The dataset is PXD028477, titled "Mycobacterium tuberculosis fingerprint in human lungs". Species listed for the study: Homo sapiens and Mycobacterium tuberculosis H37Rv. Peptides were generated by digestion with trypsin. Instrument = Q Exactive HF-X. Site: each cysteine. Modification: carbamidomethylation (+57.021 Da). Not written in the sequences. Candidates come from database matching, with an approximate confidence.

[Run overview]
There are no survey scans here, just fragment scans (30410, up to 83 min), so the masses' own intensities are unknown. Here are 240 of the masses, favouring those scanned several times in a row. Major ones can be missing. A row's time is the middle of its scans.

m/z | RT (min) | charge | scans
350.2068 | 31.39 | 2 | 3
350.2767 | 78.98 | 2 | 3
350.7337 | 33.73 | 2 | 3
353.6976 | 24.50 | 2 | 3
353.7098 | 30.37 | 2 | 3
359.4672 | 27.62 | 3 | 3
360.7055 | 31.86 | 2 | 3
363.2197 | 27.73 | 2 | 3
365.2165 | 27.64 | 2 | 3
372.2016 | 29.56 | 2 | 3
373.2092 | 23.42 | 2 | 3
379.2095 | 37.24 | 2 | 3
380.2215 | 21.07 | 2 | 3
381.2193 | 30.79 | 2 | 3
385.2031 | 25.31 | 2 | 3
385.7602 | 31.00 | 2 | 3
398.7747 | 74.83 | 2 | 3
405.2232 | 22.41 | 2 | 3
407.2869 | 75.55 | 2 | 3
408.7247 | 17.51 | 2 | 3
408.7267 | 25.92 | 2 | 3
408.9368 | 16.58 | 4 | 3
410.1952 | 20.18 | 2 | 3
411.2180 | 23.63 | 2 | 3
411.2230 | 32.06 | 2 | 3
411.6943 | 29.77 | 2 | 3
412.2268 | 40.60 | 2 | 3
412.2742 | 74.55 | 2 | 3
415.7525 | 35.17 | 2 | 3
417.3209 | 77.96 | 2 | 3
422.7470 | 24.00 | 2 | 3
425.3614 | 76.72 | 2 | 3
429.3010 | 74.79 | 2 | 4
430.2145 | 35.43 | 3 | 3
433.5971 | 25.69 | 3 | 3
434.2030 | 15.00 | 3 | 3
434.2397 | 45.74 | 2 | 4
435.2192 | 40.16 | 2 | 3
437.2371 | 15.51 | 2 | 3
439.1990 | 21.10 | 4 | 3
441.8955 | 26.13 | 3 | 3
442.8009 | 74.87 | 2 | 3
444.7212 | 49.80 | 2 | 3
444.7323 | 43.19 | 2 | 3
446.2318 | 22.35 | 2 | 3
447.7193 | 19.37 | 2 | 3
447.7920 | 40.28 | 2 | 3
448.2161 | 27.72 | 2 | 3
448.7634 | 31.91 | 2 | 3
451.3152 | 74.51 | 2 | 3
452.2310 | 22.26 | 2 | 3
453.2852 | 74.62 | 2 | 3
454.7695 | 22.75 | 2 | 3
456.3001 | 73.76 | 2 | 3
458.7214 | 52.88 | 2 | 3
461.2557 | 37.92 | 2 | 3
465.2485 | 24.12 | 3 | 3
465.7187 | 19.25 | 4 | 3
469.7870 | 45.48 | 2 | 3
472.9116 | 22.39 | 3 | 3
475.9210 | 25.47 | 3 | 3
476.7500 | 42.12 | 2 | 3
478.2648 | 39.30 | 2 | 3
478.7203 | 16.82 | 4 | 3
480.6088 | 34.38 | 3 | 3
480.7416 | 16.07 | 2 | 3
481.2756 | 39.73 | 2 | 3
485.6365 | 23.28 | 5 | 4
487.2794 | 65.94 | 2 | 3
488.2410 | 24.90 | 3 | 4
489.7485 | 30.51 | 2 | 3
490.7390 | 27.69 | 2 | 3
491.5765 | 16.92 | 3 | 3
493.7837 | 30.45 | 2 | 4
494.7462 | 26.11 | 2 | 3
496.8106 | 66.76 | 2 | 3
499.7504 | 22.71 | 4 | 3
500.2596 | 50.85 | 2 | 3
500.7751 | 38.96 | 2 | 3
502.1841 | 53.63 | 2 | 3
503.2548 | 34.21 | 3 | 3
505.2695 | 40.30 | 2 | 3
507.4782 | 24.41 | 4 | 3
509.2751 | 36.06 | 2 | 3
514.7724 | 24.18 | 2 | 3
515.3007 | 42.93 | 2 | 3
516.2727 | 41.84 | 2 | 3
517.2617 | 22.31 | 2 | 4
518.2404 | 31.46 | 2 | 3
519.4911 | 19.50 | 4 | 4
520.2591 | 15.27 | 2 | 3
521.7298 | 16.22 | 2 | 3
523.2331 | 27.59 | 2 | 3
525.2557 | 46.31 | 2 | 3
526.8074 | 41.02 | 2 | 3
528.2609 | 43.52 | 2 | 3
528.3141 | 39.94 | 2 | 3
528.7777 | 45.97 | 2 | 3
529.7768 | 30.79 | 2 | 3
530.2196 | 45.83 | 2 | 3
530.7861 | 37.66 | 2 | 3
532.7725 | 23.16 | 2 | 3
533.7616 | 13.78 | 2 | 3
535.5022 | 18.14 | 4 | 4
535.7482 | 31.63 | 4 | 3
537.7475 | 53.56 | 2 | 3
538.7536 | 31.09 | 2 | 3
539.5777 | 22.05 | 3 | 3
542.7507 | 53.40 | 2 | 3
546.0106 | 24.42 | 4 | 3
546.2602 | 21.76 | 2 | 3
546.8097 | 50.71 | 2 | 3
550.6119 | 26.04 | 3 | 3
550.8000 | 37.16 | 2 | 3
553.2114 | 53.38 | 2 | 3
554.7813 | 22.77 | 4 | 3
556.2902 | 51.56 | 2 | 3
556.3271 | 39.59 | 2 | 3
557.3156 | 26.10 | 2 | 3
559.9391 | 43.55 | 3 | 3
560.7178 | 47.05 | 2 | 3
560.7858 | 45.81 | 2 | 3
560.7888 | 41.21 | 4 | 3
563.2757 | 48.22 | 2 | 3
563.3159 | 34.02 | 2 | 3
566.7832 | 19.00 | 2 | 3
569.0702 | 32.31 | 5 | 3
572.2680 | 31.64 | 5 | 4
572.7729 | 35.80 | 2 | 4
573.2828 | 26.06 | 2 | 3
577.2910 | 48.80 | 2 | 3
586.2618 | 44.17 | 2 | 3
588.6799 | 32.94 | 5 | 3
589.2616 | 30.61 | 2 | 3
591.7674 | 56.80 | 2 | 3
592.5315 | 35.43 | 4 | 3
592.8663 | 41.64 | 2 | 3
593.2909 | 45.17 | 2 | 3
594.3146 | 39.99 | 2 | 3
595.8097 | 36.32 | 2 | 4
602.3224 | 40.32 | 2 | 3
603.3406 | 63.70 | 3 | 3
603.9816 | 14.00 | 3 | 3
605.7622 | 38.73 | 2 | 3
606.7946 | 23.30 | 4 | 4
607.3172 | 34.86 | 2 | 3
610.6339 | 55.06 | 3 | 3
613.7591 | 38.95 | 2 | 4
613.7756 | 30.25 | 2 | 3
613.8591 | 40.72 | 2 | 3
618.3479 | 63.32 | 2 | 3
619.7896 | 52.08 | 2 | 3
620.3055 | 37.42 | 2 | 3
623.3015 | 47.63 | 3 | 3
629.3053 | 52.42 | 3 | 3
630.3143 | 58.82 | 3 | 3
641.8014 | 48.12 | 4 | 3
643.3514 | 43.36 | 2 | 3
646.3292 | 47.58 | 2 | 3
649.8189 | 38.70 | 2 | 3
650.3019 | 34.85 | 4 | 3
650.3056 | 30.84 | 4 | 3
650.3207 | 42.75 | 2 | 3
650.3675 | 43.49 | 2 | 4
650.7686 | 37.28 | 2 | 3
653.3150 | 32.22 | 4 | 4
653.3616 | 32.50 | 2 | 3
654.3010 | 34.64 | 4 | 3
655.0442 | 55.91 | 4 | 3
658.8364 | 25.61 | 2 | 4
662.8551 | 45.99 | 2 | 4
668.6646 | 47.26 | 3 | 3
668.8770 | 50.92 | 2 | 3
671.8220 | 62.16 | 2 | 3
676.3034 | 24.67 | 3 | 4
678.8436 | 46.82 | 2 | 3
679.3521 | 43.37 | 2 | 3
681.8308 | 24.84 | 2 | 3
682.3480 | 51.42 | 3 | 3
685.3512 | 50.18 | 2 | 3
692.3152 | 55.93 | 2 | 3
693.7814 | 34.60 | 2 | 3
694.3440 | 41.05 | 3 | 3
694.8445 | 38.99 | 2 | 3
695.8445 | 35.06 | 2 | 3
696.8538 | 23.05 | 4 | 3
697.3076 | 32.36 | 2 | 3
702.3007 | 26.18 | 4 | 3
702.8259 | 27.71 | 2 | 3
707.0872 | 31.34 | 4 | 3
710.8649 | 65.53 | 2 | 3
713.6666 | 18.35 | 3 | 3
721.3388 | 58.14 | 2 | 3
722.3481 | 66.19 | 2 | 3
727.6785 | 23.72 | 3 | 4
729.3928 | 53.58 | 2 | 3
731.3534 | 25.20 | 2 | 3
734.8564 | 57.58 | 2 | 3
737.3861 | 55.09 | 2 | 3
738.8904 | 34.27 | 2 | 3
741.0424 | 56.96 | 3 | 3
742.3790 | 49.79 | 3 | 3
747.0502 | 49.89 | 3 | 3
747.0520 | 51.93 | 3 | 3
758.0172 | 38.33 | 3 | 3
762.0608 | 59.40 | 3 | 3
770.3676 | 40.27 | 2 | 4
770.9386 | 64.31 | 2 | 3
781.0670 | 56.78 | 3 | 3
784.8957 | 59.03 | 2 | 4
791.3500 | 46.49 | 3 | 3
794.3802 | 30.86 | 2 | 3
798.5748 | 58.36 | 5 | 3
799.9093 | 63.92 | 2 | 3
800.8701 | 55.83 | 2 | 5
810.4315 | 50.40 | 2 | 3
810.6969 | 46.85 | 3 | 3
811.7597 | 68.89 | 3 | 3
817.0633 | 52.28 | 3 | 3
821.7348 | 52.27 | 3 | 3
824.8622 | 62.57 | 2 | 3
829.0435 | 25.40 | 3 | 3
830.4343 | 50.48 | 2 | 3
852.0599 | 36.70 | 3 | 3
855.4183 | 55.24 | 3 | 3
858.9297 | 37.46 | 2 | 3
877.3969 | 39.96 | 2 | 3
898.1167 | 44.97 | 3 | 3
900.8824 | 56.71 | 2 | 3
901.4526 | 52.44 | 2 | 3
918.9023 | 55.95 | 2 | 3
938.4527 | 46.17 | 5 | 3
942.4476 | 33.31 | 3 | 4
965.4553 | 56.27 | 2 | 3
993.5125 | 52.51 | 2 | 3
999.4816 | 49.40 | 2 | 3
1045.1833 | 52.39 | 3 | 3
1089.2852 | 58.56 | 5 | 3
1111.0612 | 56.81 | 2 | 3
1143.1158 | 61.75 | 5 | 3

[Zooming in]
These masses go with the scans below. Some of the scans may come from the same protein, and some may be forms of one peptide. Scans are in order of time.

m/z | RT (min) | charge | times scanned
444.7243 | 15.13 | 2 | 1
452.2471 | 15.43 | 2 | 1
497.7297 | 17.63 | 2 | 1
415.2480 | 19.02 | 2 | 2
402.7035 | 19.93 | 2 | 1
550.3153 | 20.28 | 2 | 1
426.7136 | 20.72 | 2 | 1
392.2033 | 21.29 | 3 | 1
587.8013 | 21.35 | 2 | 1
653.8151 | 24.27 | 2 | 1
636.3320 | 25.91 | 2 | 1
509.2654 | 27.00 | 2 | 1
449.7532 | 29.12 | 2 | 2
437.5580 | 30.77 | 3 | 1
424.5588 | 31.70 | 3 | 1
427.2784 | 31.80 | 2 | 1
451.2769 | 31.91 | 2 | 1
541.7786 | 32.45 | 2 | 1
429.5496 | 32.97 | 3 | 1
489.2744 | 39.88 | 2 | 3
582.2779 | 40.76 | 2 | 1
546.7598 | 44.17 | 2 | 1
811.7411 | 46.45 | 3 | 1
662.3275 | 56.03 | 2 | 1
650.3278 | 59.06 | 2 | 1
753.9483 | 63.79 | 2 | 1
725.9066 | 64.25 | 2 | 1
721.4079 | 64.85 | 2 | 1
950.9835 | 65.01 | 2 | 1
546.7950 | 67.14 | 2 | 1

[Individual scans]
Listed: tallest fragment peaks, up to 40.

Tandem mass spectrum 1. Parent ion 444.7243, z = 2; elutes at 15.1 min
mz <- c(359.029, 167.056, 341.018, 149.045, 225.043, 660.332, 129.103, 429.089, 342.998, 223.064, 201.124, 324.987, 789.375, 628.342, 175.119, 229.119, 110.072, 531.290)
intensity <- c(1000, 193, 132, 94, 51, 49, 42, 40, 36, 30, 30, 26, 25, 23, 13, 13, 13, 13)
Rank 1: VEEELNR
Posterior probability: 90%
Peak labels: y5 (660.332) | a2 (201.124) | y6 (789.375) | y1 (175.119) | b2 (229.119) | y4 (531.290)

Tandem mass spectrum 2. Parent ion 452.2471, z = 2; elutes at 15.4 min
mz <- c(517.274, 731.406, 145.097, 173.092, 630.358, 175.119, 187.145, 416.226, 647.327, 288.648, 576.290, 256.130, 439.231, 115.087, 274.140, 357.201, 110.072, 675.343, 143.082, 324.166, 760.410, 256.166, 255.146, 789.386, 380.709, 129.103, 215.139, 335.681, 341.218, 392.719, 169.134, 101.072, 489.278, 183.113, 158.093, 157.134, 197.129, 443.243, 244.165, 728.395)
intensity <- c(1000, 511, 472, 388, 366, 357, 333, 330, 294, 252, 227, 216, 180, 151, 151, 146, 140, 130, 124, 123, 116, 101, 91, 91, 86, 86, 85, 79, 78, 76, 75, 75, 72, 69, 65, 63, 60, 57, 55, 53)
Rank 1: AALAHYTR selected as M+1
Posterior probability: 99%
Peak labels: y1 (175.119) | y7 2+ (416.226) | y5 (647.327) | y4 2+ (288.648) | y4 (576.290) | y3 (439.231) | a2 (115.087) | Imm-H (110.072) | b2 (143.082) | y5 2+ (324.166) | y6 (760.410) | b3 (256.166) | y6 2+ (380.709) | y1-NH3 (158.093)

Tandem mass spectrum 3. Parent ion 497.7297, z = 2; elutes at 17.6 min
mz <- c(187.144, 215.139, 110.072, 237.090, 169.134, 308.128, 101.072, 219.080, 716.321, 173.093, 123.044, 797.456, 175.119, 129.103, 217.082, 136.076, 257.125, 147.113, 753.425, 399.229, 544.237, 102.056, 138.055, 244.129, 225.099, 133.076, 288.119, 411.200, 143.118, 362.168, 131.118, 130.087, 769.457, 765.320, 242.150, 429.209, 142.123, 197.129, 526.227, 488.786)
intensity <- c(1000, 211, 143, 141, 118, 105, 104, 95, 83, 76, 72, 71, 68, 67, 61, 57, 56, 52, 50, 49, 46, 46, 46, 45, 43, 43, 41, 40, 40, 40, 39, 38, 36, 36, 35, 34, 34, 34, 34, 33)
Rank 1: TISEAGQAM(ox)A
Posterior probability: 50%
Other candidates: none of these (50%)
Peak labels: a2 (187.144) | b2 (215.139) | y2 (237.090) | y3 (308.128) | Imm-Q (101.072) | y2-H2O (219.080) | y8-CH4SO (716.321) | y2-CH4SO (173.093) | SE internal (217.082) | AGQ internal (257.125) | Imm-E (102.056) | y3-CH4SO (244.129) | SEA internal (288.119) | y5-CH4SO (429.209) | b2-H2O (197.129)

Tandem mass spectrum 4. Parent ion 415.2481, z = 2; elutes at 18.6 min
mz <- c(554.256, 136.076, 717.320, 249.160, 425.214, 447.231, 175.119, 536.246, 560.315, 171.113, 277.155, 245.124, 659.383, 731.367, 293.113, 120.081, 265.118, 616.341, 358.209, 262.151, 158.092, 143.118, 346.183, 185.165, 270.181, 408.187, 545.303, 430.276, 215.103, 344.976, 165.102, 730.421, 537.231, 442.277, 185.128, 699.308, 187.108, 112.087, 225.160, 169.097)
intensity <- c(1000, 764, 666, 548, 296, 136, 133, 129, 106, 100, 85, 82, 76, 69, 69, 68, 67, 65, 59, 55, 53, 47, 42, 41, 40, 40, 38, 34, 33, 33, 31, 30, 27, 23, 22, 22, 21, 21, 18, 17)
Rank 1: VAVITGGGR
Posterior probability: 90%
Peak labels: y5 (447.231) | y1 (175.119) | y6 (560.315) | b2 (171.113) | y7 (659.383) | y1-NH3 (158.092) | a2 (143.118) | y4 (346.183) | b3 (270.181) | y8 (730.421) | Imm-R-NH3 (112.087)

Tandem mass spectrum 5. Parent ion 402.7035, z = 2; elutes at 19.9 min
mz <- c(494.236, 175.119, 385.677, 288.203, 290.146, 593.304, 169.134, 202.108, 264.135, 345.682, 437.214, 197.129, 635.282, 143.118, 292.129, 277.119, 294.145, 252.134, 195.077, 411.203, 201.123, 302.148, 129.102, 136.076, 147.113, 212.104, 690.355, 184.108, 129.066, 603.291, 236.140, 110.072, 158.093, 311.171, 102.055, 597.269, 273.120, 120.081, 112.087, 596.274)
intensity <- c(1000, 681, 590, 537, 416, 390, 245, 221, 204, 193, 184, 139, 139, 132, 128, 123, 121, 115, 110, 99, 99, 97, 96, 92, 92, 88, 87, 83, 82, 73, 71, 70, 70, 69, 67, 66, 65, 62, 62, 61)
Rank 1: NPVGFDR
Posterior probability: 99%
Peak labels: y4 (494.236) | y1 (175.119) | y2 (290.146) | y5 (593.304) | PV-CO internal (169.134) | y6 2+ (345.682) | y3 (437.214) | PV internal (197.129) | b3-NH3 (294.145) | b2-NH3 (195.077) | b2 (212.104) | y6 (690.355) | a2 (184.108) | y1-NH3 (158.093) | b3 (311.171) | y2-NH3 (273.120) | Imm-F (120.081) | Imm-R-NH3 (112.087)

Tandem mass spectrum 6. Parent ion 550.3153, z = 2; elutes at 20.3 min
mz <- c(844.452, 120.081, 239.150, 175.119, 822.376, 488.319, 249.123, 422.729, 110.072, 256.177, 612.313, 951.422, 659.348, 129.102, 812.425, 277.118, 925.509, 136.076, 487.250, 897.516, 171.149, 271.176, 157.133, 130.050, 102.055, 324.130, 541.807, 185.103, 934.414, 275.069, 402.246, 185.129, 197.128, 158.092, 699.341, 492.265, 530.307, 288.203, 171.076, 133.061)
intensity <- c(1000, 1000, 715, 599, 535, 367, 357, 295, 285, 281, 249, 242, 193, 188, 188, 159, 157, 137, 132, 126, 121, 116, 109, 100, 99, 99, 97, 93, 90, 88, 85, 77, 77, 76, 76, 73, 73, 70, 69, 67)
Rank 1: VRPGSDSLLR
Posterior probability: 99%
Peak labels: y8 (844.452) | b2-NH3 (239.150) | y1 (175.119) | y4 (488.319) | y8 2+ (422.729) | b2 (256.177) | b6 (612.313) | b8 (812.425) | b9 (925.509) | a9 (897.516) | y2-NH3 (271.176) | y1-NH3 (158.092) | b7 (699.341) | y9-NH3 2+ (492.265) | y2 (288.203)

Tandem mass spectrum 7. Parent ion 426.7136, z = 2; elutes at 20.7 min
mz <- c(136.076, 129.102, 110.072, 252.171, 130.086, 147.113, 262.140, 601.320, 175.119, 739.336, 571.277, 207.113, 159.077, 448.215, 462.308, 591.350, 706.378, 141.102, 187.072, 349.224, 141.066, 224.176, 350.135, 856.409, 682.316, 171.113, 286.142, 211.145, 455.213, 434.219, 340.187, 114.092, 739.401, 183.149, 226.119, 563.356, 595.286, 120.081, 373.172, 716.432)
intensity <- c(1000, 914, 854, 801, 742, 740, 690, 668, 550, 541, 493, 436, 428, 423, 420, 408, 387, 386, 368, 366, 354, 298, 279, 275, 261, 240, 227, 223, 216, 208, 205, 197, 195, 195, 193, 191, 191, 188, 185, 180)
Rank 1: LGSFGTDR
Posterior probability: 90%
Peak labels: y1 (175.119) | y7 (739.336) | y4 (448.215) | y6 (682.316) | b2 (171.113) | y5 (595.286) | Imm-F (120.081)

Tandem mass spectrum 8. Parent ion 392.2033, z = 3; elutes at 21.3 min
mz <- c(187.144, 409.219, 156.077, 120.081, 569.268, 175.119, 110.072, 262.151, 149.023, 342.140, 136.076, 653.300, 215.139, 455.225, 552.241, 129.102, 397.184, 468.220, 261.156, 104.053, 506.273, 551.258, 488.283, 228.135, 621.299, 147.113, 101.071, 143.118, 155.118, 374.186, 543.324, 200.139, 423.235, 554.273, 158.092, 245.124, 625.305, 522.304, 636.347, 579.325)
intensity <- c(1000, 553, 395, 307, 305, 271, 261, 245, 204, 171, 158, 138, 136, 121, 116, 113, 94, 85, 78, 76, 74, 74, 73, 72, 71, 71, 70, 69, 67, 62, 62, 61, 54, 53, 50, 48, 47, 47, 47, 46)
Rank 1: STHAAAGGLFSR
Posterior probability: 99%
Peak labels: y3 (409.219) | Imm-F (120.081) | y1 (175.119) | Imm-H (110.072) | y2 (262.151) | b8 (653.300) | b4 (397.184) | b5 (468.220) | GGL internal (228.135) | y1-NH3 (158.092) | y2-NH3 (245.124) | a8 (625.305) | y4 (522.304) | y6 (636.347) | y5 (579.325)

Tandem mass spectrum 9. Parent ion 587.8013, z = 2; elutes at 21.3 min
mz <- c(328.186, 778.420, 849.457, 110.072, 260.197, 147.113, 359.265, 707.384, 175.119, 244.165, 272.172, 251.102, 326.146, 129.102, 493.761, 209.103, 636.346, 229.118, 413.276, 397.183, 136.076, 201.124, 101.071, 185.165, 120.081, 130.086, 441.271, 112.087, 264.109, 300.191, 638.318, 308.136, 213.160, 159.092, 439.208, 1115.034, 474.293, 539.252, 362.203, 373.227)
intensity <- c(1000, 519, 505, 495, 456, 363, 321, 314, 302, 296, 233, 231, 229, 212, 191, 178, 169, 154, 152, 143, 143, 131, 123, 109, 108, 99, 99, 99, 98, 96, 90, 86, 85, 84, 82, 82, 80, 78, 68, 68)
Same neutral mass as scan 8, at another charge and at about the same time. The peaks in common include scan 8's b4, y1 and y6.
Rank 1: STHAAAGGLFSR
Posterior probability: 99%
Peak labels: y8 (778.420) | y9 (849.457) | Imm-H (110.072) | y7 (707.384) | y1 (175.119) | b3 (326.146) | y10 2+ (493.761) | y6 (636.346) | b4 (397.183) | Imm-F (120.081) | Imm-R-NH3 (112.087) | b3-H2O (308.136) | b6 (539.252)

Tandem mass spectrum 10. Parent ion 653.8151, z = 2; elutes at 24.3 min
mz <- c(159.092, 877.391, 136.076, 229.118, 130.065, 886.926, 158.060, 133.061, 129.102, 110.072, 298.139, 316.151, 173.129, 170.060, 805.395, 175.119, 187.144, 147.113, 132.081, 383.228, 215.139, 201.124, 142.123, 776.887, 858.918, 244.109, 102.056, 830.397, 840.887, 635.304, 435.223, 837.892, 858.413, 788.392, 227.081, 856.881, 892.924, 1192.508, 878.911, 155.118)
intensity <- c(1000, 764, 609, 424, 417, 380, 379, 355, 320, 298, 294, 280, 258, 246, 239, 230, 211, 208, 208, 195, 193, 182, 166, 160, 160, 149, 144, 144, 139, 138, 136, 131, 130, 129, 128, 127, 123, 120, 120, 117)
Rank 1: none found

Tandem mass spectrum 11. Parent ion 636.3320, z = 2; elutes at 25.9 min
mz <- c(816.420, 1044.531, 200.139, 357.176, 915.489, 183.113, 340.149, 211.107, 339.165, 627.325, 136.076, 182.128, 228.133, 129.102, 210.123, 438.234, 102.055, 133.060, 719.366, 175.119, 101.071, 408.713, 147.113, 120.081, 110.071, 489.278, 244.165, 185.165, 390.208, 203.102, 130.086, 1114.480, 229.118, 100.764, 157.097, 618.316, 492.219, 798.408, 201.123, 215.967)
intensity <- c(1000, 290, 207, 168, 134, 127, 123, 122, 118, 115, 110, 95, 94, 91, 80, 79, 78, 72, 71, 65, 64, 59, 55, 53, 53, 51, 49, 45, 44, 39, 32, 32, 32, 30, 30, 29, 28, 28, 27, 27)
Rank 1: QVEVPTEVSQR
Posterior probability: 99%
Peak labels: y7 (816.420) | y9 (1044.531) | a2 (200.139) | b3 (357.176) | y8 (915.489) | b3-NH3 (340.149) | b2-NH3 (211.107) | b3-H2O (339.165) | precursor-H2O 2+ (627.325) | b2 (228.133) | b2-H2O (210.123) | b4-H2O (438.234) | Imm-E (102.055) | y6 (719.366) | y1 (175.119) | a1 (101.071) | y7 2+ (408.713) | y4 (489.278) | y3 (390.208) | VE internal (229.118) | y5 (618.316) | y7-H2O (798.408) | VE-CO internal (201.123)

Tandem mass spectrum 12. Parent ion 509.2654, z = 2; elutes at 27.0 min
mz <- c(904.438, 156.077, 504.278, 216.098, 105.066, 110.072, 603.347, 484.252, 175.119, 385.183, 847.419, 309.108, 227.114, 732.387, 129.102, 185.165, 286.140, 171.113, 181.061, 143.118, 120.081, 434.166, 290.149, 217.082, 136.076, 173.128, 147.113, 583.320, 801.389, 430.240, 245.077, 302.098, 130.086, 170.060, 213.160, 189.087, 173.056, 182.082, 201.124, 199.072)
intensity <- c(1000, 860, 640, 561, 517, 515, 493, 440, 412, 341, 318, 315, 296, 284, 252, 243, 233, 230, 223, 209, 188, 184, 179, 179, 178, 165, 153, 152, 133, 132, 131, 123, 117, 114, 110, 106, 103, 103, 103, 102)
Rank 1: LGDEVTLDR
Posterior probability: 99%
Peak labels: y8 (904.438) | y4 (504.278) | y5 (603.347) | y1 (175.119) | y7 (847.419) | y6 (732.387) | b3 (286.140) | b2 (171.113) | a2 (143.118) | y2 (290.149) | GDE internal (302.098)

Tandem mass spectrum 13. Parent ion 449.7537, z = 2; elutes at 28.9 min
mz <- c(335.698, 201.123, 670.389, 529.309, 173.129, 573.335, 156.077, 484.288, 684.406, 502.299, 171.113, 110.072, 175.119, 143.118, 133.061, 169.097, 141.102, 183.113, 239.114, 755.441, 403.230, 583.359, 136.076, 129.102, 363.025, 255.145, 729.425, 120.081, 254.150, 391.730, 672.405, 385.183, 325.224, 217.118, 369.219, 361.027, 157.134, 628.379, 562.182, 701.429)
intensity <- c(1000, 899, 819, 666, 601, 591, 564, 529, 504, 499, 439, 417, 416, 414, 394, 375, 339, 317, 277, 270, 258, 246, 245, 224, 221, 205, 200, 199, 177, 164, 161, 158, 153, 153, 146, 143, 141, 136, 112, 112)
Rank 1: EVPAVLDR
Posterior probability: 90%
Peak labels: y6 2+ (335.698) | a2 (201.123) | y6 (670.389) | y5 (573.335) | y4-H2O (484.288) | y4 (502.299) | y1 (175.119) | y3 (403.230)

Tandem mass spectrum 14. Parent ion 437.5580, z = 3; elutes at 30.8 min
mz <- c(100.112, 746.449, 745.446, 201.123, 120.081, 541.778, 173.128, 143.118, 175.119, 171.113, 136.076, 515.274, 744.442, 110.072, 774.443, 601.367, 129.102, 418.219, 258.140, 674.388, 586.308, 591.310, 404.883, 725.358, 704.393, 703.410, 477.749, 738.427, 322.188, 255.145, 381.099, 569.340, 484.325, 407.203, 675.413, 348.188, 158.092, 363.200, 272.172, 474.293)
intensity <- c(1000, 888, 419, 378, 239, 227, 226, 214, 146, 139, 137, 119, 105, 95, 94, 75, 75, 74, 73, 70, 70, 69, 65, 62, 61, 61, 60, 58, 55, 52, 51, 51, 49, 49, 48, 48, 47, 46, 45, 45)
Rank 1: DLQRPDAPWGR
Posterior probability: 99%
Peak labels: a2 (201.123) | y9 2+ (541.778) | y1 (175.119) | y4 (515.274) | y3 (418.219) | y4 2+ (258.140) | y5 (586.308) | b6 (725.358) | y8 2+ (477.749) | y1-NH3 (158.092)

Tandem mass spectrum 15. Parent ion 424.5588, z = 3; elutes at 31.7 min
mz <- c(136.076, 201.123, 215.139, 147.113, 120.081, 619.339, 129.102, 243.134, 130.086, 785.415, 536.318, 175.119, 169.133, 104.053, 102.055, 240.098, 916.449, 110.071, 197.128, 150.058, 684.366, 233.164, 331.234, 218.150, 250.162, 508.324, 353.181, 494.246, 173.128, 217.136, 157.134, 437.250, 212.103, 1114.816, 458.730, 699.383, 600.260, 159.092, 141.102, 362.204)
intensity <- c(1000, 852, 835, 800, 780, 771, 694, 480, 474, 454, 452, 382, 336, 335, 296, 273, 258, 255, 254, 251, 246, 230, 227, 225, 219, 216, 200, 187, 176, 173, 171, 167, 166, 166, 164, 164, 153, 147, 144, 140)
Rank 1: IELMTTHDLAK
Posterior probability: 99%
Peak labels: y2-NH3 (201.123) | a2 (215.139) | y1 (147.113) | y1-H2O (129.102) | b2 (243.134) | y1-NH3 (130.086) | y7 (785.415) | Imm-M (104.053) | Imm-E (102.055) | y8 (916.449) | Imm-H (110.071) | y6 (684.366) | y3 (331.234) | y2 (218.150) | y8 2+ (458.730)

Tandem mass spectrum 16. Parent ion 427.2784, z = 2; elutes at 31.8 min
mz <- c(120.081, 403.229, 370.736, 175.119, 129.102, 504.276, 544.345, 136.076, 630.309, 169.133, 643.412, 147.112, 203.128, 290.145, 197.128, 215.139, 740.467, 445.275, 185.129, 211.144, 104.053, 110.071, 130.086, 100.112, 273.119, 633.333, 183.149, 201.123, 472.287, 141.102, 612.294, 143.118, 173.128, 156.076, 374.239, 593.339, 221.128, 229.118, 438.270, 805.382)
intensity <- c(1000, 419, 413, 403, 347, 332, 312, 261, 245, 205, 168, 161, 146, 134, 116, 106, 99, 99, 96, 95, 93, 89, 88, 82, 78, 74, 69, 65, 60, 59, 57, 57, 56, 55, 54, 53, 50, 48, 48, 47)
Rank 1: LPVVAAVGK
Posterior probability: 99%
Peak labels: y8 2+ (370.736) | y1-H2O (129.102) | y6 (544.345) | y7 (643.412) | y1 (147.112) | y8 (740.467) | y5 (445.275) | b2 (211.144) | y1-NH3 (130.086) | a2 (183.149) | y4 (374.239) | PVVAA internal (438.270)

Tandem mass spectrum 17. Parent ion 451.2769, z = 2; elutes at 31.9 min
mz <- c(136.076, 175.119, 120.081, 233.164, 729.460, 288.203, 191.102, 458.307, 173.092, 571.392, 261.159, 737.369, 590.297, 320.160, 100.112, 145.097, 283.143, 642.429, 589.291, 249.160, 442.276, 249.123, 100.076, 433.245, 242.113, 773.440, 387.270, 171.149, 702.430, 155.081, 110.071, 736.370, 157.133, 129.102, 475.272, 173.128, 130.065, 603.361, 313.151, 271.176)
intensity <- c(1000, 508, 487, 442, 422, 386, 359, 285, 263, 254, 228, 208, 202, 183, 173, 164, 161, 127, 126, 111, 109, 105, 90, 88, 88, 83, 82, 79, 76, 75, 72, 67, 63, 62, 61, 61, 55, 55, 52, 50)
Rank 1: ATSALAVIR
Posterior probability: 99%
Peak labels: y1 (175.119) | y7 (729.460) | y2 (288.203) | y4 (458.307) | b2 (173.092) | y5 (571.392) | a2 (145.097) | y6 (642.429) | precursor-H2O 2+ (442.276) | b3-H2O (242.113) | y3 (387.270) | b2-H2O (155.081) | b4-H2O (313.151) | y2-NH3 (271.176)

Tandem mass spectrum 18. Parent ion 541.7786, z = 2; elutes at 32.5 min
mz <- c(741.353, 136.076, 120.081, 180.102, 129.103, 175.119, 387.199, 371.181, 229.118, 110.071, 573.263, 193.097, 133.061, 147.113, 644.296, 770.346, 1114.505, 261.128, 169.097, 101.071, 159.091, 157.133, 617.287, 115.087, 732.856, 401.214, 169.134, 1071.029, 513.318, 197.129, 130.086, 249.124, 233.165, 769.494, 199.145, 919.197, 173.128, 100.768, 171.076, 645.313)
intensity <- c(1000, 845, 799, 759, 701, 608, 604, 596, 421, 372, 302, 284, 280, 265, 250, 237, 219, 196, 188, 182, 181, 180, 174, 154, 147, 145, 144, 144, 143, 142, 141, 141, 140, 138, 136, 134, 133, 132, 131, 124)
Rank 1: IDLPAADPDR
Posterior probability: 95%
Peak labels: y7 (741.353) | y1 (175.119) | y3 (387.199) | y7 2+ (371.181) | b2 (229.118) | y5 (573.263) | y6 (644.296)

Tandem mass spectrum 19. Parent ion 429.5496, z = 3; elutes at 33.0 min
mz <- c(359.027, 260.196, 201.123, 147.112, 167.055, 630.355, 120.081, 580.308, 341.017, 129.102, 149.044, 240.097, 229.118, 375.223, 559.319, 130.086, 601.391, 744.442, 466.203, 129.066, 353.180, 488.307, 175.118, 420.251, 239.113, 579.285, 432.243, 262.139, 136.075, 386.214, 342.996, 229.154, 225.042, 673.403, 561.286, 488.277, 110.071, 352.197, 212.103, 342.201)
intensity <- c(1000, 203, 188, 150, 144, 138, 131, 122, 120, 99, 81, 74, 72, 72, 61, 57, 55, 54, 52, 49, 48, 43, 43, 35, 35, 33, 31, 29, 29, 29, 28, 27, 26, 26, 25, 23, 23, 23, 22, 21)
Rank 1: HAGEALFEAVDK
Posterior probability: 99%
Peak labels: y1 (147.112) | Imm-F (120.081) | y1-H2O (129.102) | y1-NH3 (130.086) | b5 (466.203) | b6 (579.285) | y4 (432.243) | y2 (262.139) | y5 (561.286) | Imm-H (110.071)

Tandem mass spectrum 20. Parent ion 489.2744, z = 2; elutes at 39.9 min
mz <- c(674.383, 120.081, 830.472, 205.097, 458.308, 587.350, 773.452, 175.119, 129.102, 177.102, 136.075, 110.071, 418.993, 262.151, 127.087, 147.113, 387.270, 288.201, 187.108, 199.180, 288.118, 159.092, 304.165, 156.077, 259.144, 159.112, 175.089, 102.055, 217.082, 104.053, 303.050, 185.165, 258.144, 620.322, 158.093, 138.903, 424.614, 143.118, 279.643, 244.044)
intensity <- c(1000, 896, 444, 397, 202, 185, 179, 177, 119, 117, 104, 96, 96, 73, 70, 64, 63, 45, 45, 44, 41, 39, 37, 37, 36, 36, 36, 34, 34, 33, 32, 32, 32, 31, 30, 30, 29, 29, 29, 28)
Rank 1: FGVSEAVLR
Posterior probability: 99%
Peak labels: y6 (674.383) | Imm-F (120.081) | y8 (830.472) | b2 (205.097) | y4 (458.308) | y5 (587.350) | y7 (773.452) | y1 (175.119) | a2 (177.102) | y3 (387.270) | y2 (288.201) | VS internal (187.108) | SEA internal (288.118) | b3 (304.165) | VS-CO internal (159.112) | Imm-E (102.055) | SE internal (217.082) | y1-NH3 (158.093)

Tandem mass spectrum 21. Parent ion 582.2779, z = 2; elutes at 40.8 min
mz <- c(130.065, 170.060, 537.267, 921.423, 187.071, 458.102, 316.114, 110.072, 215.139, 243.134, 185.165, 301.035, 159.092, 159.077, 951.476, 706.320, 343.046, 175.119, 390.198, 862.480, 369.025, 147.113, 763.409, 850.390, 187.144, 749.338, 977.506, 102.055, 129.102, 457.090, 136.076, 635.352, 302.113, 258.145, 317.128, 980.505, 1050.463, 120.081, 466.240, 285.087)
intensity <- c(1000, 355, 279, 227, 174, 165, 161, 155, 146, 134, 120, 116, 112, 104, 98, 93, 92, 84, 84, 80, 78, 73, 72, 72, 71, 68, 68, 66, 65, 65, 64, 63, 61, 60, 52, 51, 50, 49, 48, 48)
Rank 1: IEATDMAAWR
Posterior probability: 99%
Peak labels: y8 (921.423) | a2 (215.139) | b2 (243.134) | Imm-W (159.092) | y1 (175.119) | y7 (850.390) | y6 (749.338) | Imm-E (102.055) | y9 (1050.463)
Looks chimeric with: WDVQYTPVR/2 at m/z 582.30, with b2 (302.113) | y5 (635.352) | y6 (763.409) | y7 (862.480) | y8 (977.506)

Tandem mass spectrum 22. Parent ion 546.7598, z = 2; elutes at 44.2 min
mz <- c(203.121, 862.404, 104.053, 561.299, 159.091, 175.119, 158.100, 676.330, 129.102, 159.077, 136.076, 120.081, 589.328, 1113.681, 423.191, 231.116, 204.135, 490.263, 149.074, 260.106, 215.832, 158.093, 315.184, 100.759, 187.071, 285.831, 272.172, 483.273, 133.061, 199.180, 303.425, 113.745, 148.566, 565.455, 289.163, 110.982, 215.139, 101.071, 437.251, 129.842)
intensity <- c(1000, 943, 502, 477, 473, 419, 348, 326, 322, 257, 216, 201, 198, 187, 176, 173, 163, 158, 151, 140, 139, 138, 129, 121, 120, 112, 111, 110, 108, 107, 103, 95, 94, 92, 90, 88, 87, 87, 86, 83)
Rank 1: MVWDSALDR
Posterior probability: 75%
Other candidates: none of these (25%)
Peak labels: a2 (203.121) | y7 (862.404) | Imm-M (104.053) | y5 (561.299) | Imm-W (159.091) | y1 (175.119) | y6 (676.330) | SA internal (159.077) | y7-NH3 2+ (423.191) | b2 (231.116) | y1-NH3 (158.093)

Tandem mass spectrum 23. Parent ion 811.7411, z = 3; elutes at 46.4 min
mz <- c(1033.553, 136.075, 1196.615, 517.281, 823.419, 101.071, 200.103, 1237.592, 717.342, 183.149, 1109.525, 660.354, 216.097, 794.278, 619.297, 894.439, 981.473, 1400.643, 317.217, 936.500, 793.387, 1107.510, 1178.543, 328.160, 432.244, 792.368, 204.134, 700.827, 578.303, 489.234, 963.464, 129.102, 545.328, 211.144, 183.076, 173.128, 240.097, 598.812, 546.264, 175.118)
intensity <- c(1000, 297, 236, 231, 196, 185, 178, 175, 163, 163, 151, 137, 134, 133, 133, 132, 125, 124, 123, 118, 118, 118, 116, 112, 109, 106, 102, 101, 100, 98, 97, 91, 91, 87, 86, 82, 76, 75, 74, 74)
Rank 1: AQQIHSQTSQQYPLYDLDLGK
Posterior probability: 99%
Peak labels: y9 (1033.553) | Imm-Y (136.075) | y10 (1196.615) | y9 2+ (517.281) | y7 (823.419) | Imm-Q (101.071) | b2 (200.103) | b11 (1237.592) | PLYDLD internal (717.342) | PL-CO internal (183.149) | b10 (1109.525) | y6 (660.354) | SQ internal (216.097) | b11 2+ (619.297) | b8 (894.439) | b9 (981.473) | b12 (1400.643) | y3 (317.217) | y8 (936.500) | b7 (793.387) | b3 (328.160) | y4 (432.244) | y2 (204.134) | b12 2+ (700.827) | b5 (578.303) | PLYD internal (489.234) | b9-H2O (963.464) | y1-H2O (129.102) | y5 (545.328) | PL internal (211.144) | b2-NH3 (183.076) | y10 2+ (598.812) | b10-H2O 2+ (546.264)

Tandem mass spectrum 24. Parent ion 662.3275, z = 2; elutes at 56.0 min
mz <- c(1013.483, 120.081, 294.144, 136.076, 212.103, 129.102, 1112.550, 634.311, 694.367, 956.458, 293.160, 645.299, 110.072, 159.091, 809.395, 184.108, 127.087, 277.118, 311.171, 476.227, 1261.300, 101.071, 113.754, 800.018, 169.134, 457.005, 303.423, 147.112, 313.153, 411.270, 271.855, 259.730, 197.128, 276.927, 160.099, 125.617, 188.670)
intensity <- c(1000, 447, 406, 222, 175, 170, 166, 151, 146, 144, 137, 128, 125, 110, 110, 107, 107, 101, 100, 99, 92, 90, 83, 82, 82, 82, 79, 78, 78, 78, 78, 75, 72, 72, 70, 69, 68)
Against scan 5, this peptide measures about 519.25 Da heavier. Recurring here: scan 5's b2 and b3. Shifted by that mass: that scan's y1 to 694.367 (y5 here), y2 to 809.395 (y6 here), y3 to 956.458 (y7 here), y4 to 1013.483 (y8 here), y5 to 1112.550 (y9 here).
Rank 1: NPVGFDRPQFF
Posterior probability: 99%
Peak labels: y8 (1013.483) | Imm-F (120.081) | b3-NH3 (294.144) | b2 (212.103) | y9 (1112.550) | y5 (694.367) | y7 (956.458) | b3-H2O (293.160) | y6 (809.395) | a2 (184.108) | b3 (311.171) | GFDR internal (476.227) | Imm-Q (101.071) | PV-CO internal (169.134) | y2 (313.153) | PV internal (197.128)

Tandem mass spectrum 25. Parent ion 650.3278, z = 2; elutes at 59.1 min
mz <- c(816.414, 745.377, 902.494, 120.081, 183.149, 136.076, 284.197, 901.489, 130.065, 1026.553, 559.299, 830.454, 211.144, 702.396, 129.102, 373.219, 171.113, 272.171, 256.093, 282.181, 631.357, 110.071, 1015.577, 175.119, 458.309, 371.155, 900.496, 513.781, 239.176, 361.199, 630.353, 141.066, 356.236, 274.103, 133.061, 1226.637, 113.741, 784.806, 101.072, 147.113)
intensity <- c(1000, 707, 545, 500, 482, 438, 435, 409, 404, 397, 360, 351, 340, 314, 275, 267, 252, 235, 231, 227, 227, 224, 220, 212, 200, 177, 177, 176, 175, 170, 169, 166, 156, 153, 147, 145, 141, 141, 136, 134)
Rank 1: ASDPIAWWTPR
Posterior probability: 99%
Peak labels: y6 (816.414) | y5 (745.377) | y8 (1026.553) | y4 (559.299) | y3 (373.219) | y2 (272.171) | b3-H2O (256.093) | PIA internal (282.181) | y1 (175.119) | b4 (371.155) | y8 2+ (513.781) | b2-H2O (141.066) | b3 (274.103)

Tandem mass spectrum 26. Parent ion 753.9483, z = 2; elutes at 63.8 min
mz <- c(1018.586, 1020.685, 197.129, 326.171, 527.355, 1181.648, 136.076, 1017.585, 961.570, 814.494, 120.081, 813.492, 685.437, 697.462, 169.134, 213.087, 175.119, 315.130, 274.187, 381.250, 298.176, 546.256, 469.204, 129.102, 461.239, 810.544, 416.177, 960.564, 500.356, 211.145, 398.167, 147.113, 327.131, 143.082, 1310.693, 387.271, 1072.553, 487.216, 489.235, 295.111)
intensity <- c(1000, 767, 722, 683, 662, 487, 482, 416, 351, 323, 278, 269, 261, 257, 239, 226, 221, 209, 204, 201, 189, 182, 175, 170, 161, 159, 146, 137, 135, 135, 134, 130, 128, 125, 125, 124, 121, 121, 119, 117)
Rank 1: AAGDTAPLLGIPIAVK
Posterior probability: 99%
Peak labels: y10 (1020.685) | y5 (527.355) | y7 (697.462) | b4 (315.130) | PLLG internal (381.250) | b6-H2O (469.204) | y1-H2O (129.102) | y8 (810.544) | b5 (416.177) | b5-H2O (398.167) | y1 (147.113) | b2 (143.082) | b6 (487.216)

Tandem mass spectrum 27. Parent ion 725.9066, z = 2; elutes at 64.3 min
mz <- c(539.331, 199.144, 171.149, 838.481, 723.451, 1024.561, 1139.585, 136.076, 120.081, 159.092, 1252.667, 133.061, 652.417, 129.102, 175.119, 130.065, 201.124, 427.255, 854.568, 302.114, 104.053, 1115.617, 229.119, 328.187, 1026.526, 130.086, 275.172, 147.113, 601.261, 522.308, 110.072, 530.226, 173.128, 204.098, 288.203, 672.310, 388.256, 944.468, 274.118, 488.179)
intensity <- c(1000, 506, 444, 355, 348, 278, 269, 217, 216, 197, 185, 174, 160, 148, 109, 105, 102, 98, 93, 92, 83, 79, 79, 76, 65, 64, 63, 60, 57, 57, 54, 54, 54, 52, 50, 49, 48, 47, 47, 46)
Rank 1: VVLDWDALPPVAR
Posterior probability: 99%
Peak labels: y5 (539.331) | b2 (199.144) | a2 (171.149) | y8 (838.481) | y7 (723.451) | y9 (1024.561) | y10 (1139.585) | Imm-W (159.092) | y11 (1252.667) | y6 (652.417) | y1 (175.119) | LD-CO internal (201.124) | b4 (427.255) | DW internal (302.114) | LD internal (229.119) | VLD internal (328.187) | y5-NH3 (522.308) | LDWD internal (530.226) | DW-CO internal (274.118) | DWDA internal (488.179)

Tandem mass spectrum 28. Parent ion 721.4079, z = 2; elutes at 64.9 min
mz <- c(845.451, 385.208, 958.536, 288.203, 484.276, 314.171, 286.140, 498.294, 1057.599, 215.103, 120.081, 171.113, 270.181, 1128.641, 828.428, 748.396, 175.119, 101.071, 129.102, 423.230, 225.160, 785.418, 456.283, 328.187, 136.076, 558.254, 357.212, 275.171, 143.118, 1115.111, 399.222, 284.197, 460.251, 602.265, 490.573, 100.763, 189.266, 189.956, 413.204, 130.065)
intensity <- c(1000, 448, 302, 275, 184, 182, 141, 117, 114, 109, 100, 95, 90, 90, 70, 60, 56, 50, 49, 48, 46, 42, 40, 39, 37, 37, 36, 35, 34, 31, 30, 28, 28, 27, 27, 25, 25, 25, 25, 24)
Rank 1: VDVAVIPPFTDLR
Posterior probability: 99%
Peak labels: y7 (845.451) | b4 (385.208) | y8 (958.536) | y2 (288.203) | b5 (484.276) | b3 (314.171) | DVA internal (286.140) | y9 (1057.599) | b2 (215.103) | Imm-F (120.081) | VA internal (171.113) | VAV internal (270.181) | y10 (1128.641) | y7-NH3 (828.428) | y6 (748.396) | y1 (175.119) | y7 2+ (423.230) | a5 (456.283) | PPFTD internal (558.254) | a4 (357.212) | VA-CO internal (143.118) | AVI internal (284.197)

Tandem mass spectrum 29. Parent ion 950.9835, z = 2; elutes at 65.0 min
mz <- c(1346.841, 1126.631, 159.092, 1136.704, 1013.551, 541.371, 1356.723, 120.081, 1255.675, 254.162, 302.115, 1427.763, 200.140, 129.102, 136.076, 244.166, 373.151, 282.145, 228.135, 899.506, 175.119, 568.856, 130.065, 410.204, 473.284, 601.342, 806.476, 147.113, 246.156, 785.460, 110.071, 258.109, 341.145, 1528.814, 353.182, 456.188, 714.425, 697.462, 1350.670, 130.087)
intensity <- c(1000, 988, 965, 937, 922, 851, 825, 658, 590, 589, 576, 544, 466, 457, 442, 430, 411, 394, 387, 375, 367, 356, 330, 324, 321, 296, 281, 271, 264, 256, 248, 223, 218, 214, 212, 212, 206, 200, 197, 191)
Rank 1: WDATATELNNALQNLAR
Posterior probability: 99%
Peak labels: y10 (1126.631) | Imm-W (159.092) | y9 (1013.551) | y12 (1356.723) | y11 (1255.675) | b2 (302.115) | y13 (1427.763) | b3 (373.151) | y8 (899.506) | y1 (175.119) | y4 (473.284) | y5 (601.342) | y2 (246.156) | y7 (785.460) | y14 (1528.814) | b4-H2O (456.188) | y6 (714.425)
Looks chimeric with: QVAAGEPLPSALAGVPLALK/2 at m/z 951.56, with y1 (147.113) | b2 (228.135) | y5 (541.371) | y7 (697.462) | y12 (1136.704) | y14 (1346.841)

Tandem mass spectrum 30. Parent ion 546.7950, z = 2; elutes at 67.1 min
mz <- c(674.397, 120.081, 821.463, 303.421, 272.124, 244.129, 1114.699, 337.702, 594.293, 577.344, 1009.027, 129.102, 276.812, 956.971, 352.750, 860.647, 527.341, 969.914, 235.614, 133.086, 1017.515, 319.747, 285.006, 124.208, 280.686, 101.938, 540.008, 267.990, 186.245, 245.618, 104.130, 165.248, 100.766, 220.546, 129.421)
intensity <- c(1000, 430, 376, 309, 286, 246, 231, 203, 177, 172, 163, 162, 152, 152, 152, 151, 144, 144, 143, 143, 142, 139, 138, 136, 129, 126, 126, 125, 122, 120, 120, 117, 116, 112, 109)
Rank 1: DGVFPLAAFR
Posterior probability: 65%
Other candidates: none of these (35%)
Peak labels: y6 (674.397) | Imm-F (120.081) | y7 (821.463) | b3 (272.124) | a3 (244.129) | y6 2+ (337.702) | y5 (577.344)

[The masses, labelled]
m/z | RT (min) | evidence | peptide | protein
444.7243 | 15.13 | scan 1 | VEEELNR | DSP (or a close relative)
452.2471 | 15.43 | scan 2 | AALAHYTR selected as M+1 | Rv0927c
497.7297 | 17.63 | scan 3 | TISEAGQAM(ox)A (only a guess) | esxA, if the peptide is right
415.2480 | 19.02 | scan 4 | VAVITGGGR | Rv0927c
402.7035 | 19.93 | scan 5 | NPVGFDR | Possible beta-1,3-glucanase (O07242)
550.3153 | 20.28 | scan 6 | VRPGSDSLLR | dnaJ2
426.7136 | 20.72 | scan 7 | LGSFGTDR | amiA2
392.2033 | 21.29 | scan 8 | STHAAAGGLFSR | dnaJ2
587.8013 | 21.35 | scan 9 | STHAAAGGLFSR | dnaJ2
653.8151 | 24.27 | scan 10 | unknown | -
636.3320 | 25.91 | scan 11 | QVEVPTEVSQR | Possible exported protein (P96923)
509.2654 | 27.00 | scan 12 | LGDEVTLDR | amiA2
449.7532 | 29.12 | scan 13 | EVPAVLDR | lpqI
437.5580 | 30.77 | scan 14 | DLQRPDAPWGR | Conserved protein (O53417)
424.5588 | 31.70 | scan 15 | IELMTTHDLAK | Possible exported protein (P96923)
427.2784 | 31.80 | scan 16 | LPVVAAVGK | dgt
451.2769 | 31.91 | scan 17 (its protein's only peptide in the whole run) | ATSALAVIR | Membrane protein (A0A066RUH0) (rests on one peptide)
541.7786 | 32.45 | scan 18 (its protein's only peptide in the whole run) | IDLPAADPDR | lepA (rests on one peptide)
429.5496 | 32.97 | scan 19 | HAGEALFEAVDK | Conserved protein (O53417)
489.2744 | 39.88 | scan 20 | FGVSEAVLR | lpqI
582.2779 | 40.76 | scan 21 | IEATDMAAWR | hsaC
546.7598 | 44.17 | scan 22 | MVWDSALDR (uncertain) | Possible exported protein (P96923), if the peptide is right
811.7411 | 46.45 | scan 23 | AQQIHSQTSQQYPLYDLDLGK | DSP
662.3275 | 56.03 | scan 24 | NPVGFDRPQFF | Possible beta-1,3-glucanase (O07242)
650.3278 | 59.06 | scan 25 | ASDPIAWWTPR | Conserved protein (O53417)
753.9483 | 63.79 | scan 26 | AAGDTAPLLGIPIAVK | amiA2
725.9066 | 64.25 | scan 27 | VVLDWDALPPVAR | Possible exported protein (P96923)
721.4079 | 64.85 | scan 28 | VDVAVIPPFTDLR | tpiA
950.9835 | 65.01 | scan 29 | WDATATELNNALQNLAR | esxA
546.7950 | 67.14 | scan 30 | DGVFPLAAFR (uncertain) | Rv1144, if the peptide is right

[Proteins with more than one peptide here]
- Scans 1 and 23: 2 peptides of Desmoplakin (DSP, P15924, Homo sapiens). These scans cover residues 835-855 and 1573-1579 of its 2871 residues. 1 of the peptides could also come from a close relative.
- Scans 2 and 4: 2 peptides of Uncharacterized oxidoreductase Rv0927c (Rv0927c, P9WGQ5). These scans cover residues 12-20 and 165-172 of its 263 residues.
- Scans 5 and 24: 2 peptides of Possible beta-1,3-glucanase (Rv0315, O07242). These scans cover residues 86-96 of its 294 residues.
- Scans 6, 8 and 9: 2 peptides of Chaperone protein DnaJ 2 (dnaJ2, P9WNV7). These scans cover residues 112-121 and 363-374 of its 382 residues.
- Scans 7, 12 and 26: 3 peptides of Putative amidase AmiA2 (amiA2, P9WQ99). These scans cover residues 78-93, 339-347 and 406-413 of its 484 residues.
- Scans 11, 15 and 27: 3 peptides of Possible exported protein (Rv0633c, P96923). These scans cover residues 182-205 and 255-265 of its 279 residues. Scan 22 may belong here too.
- Scans 13 and 20: 2 peptides of Beta-hexosaminidase LpqI (lpqI, L7N6B0). These scans cover residues 323-331 and 347-354 of its 388 residues.
- Scans 14, 19 and 25: 3 peptides of Conserved protein (Rv1069c, O53417). These scans cover residues 373-384, 470-480 and 489-499 of its 587 residues.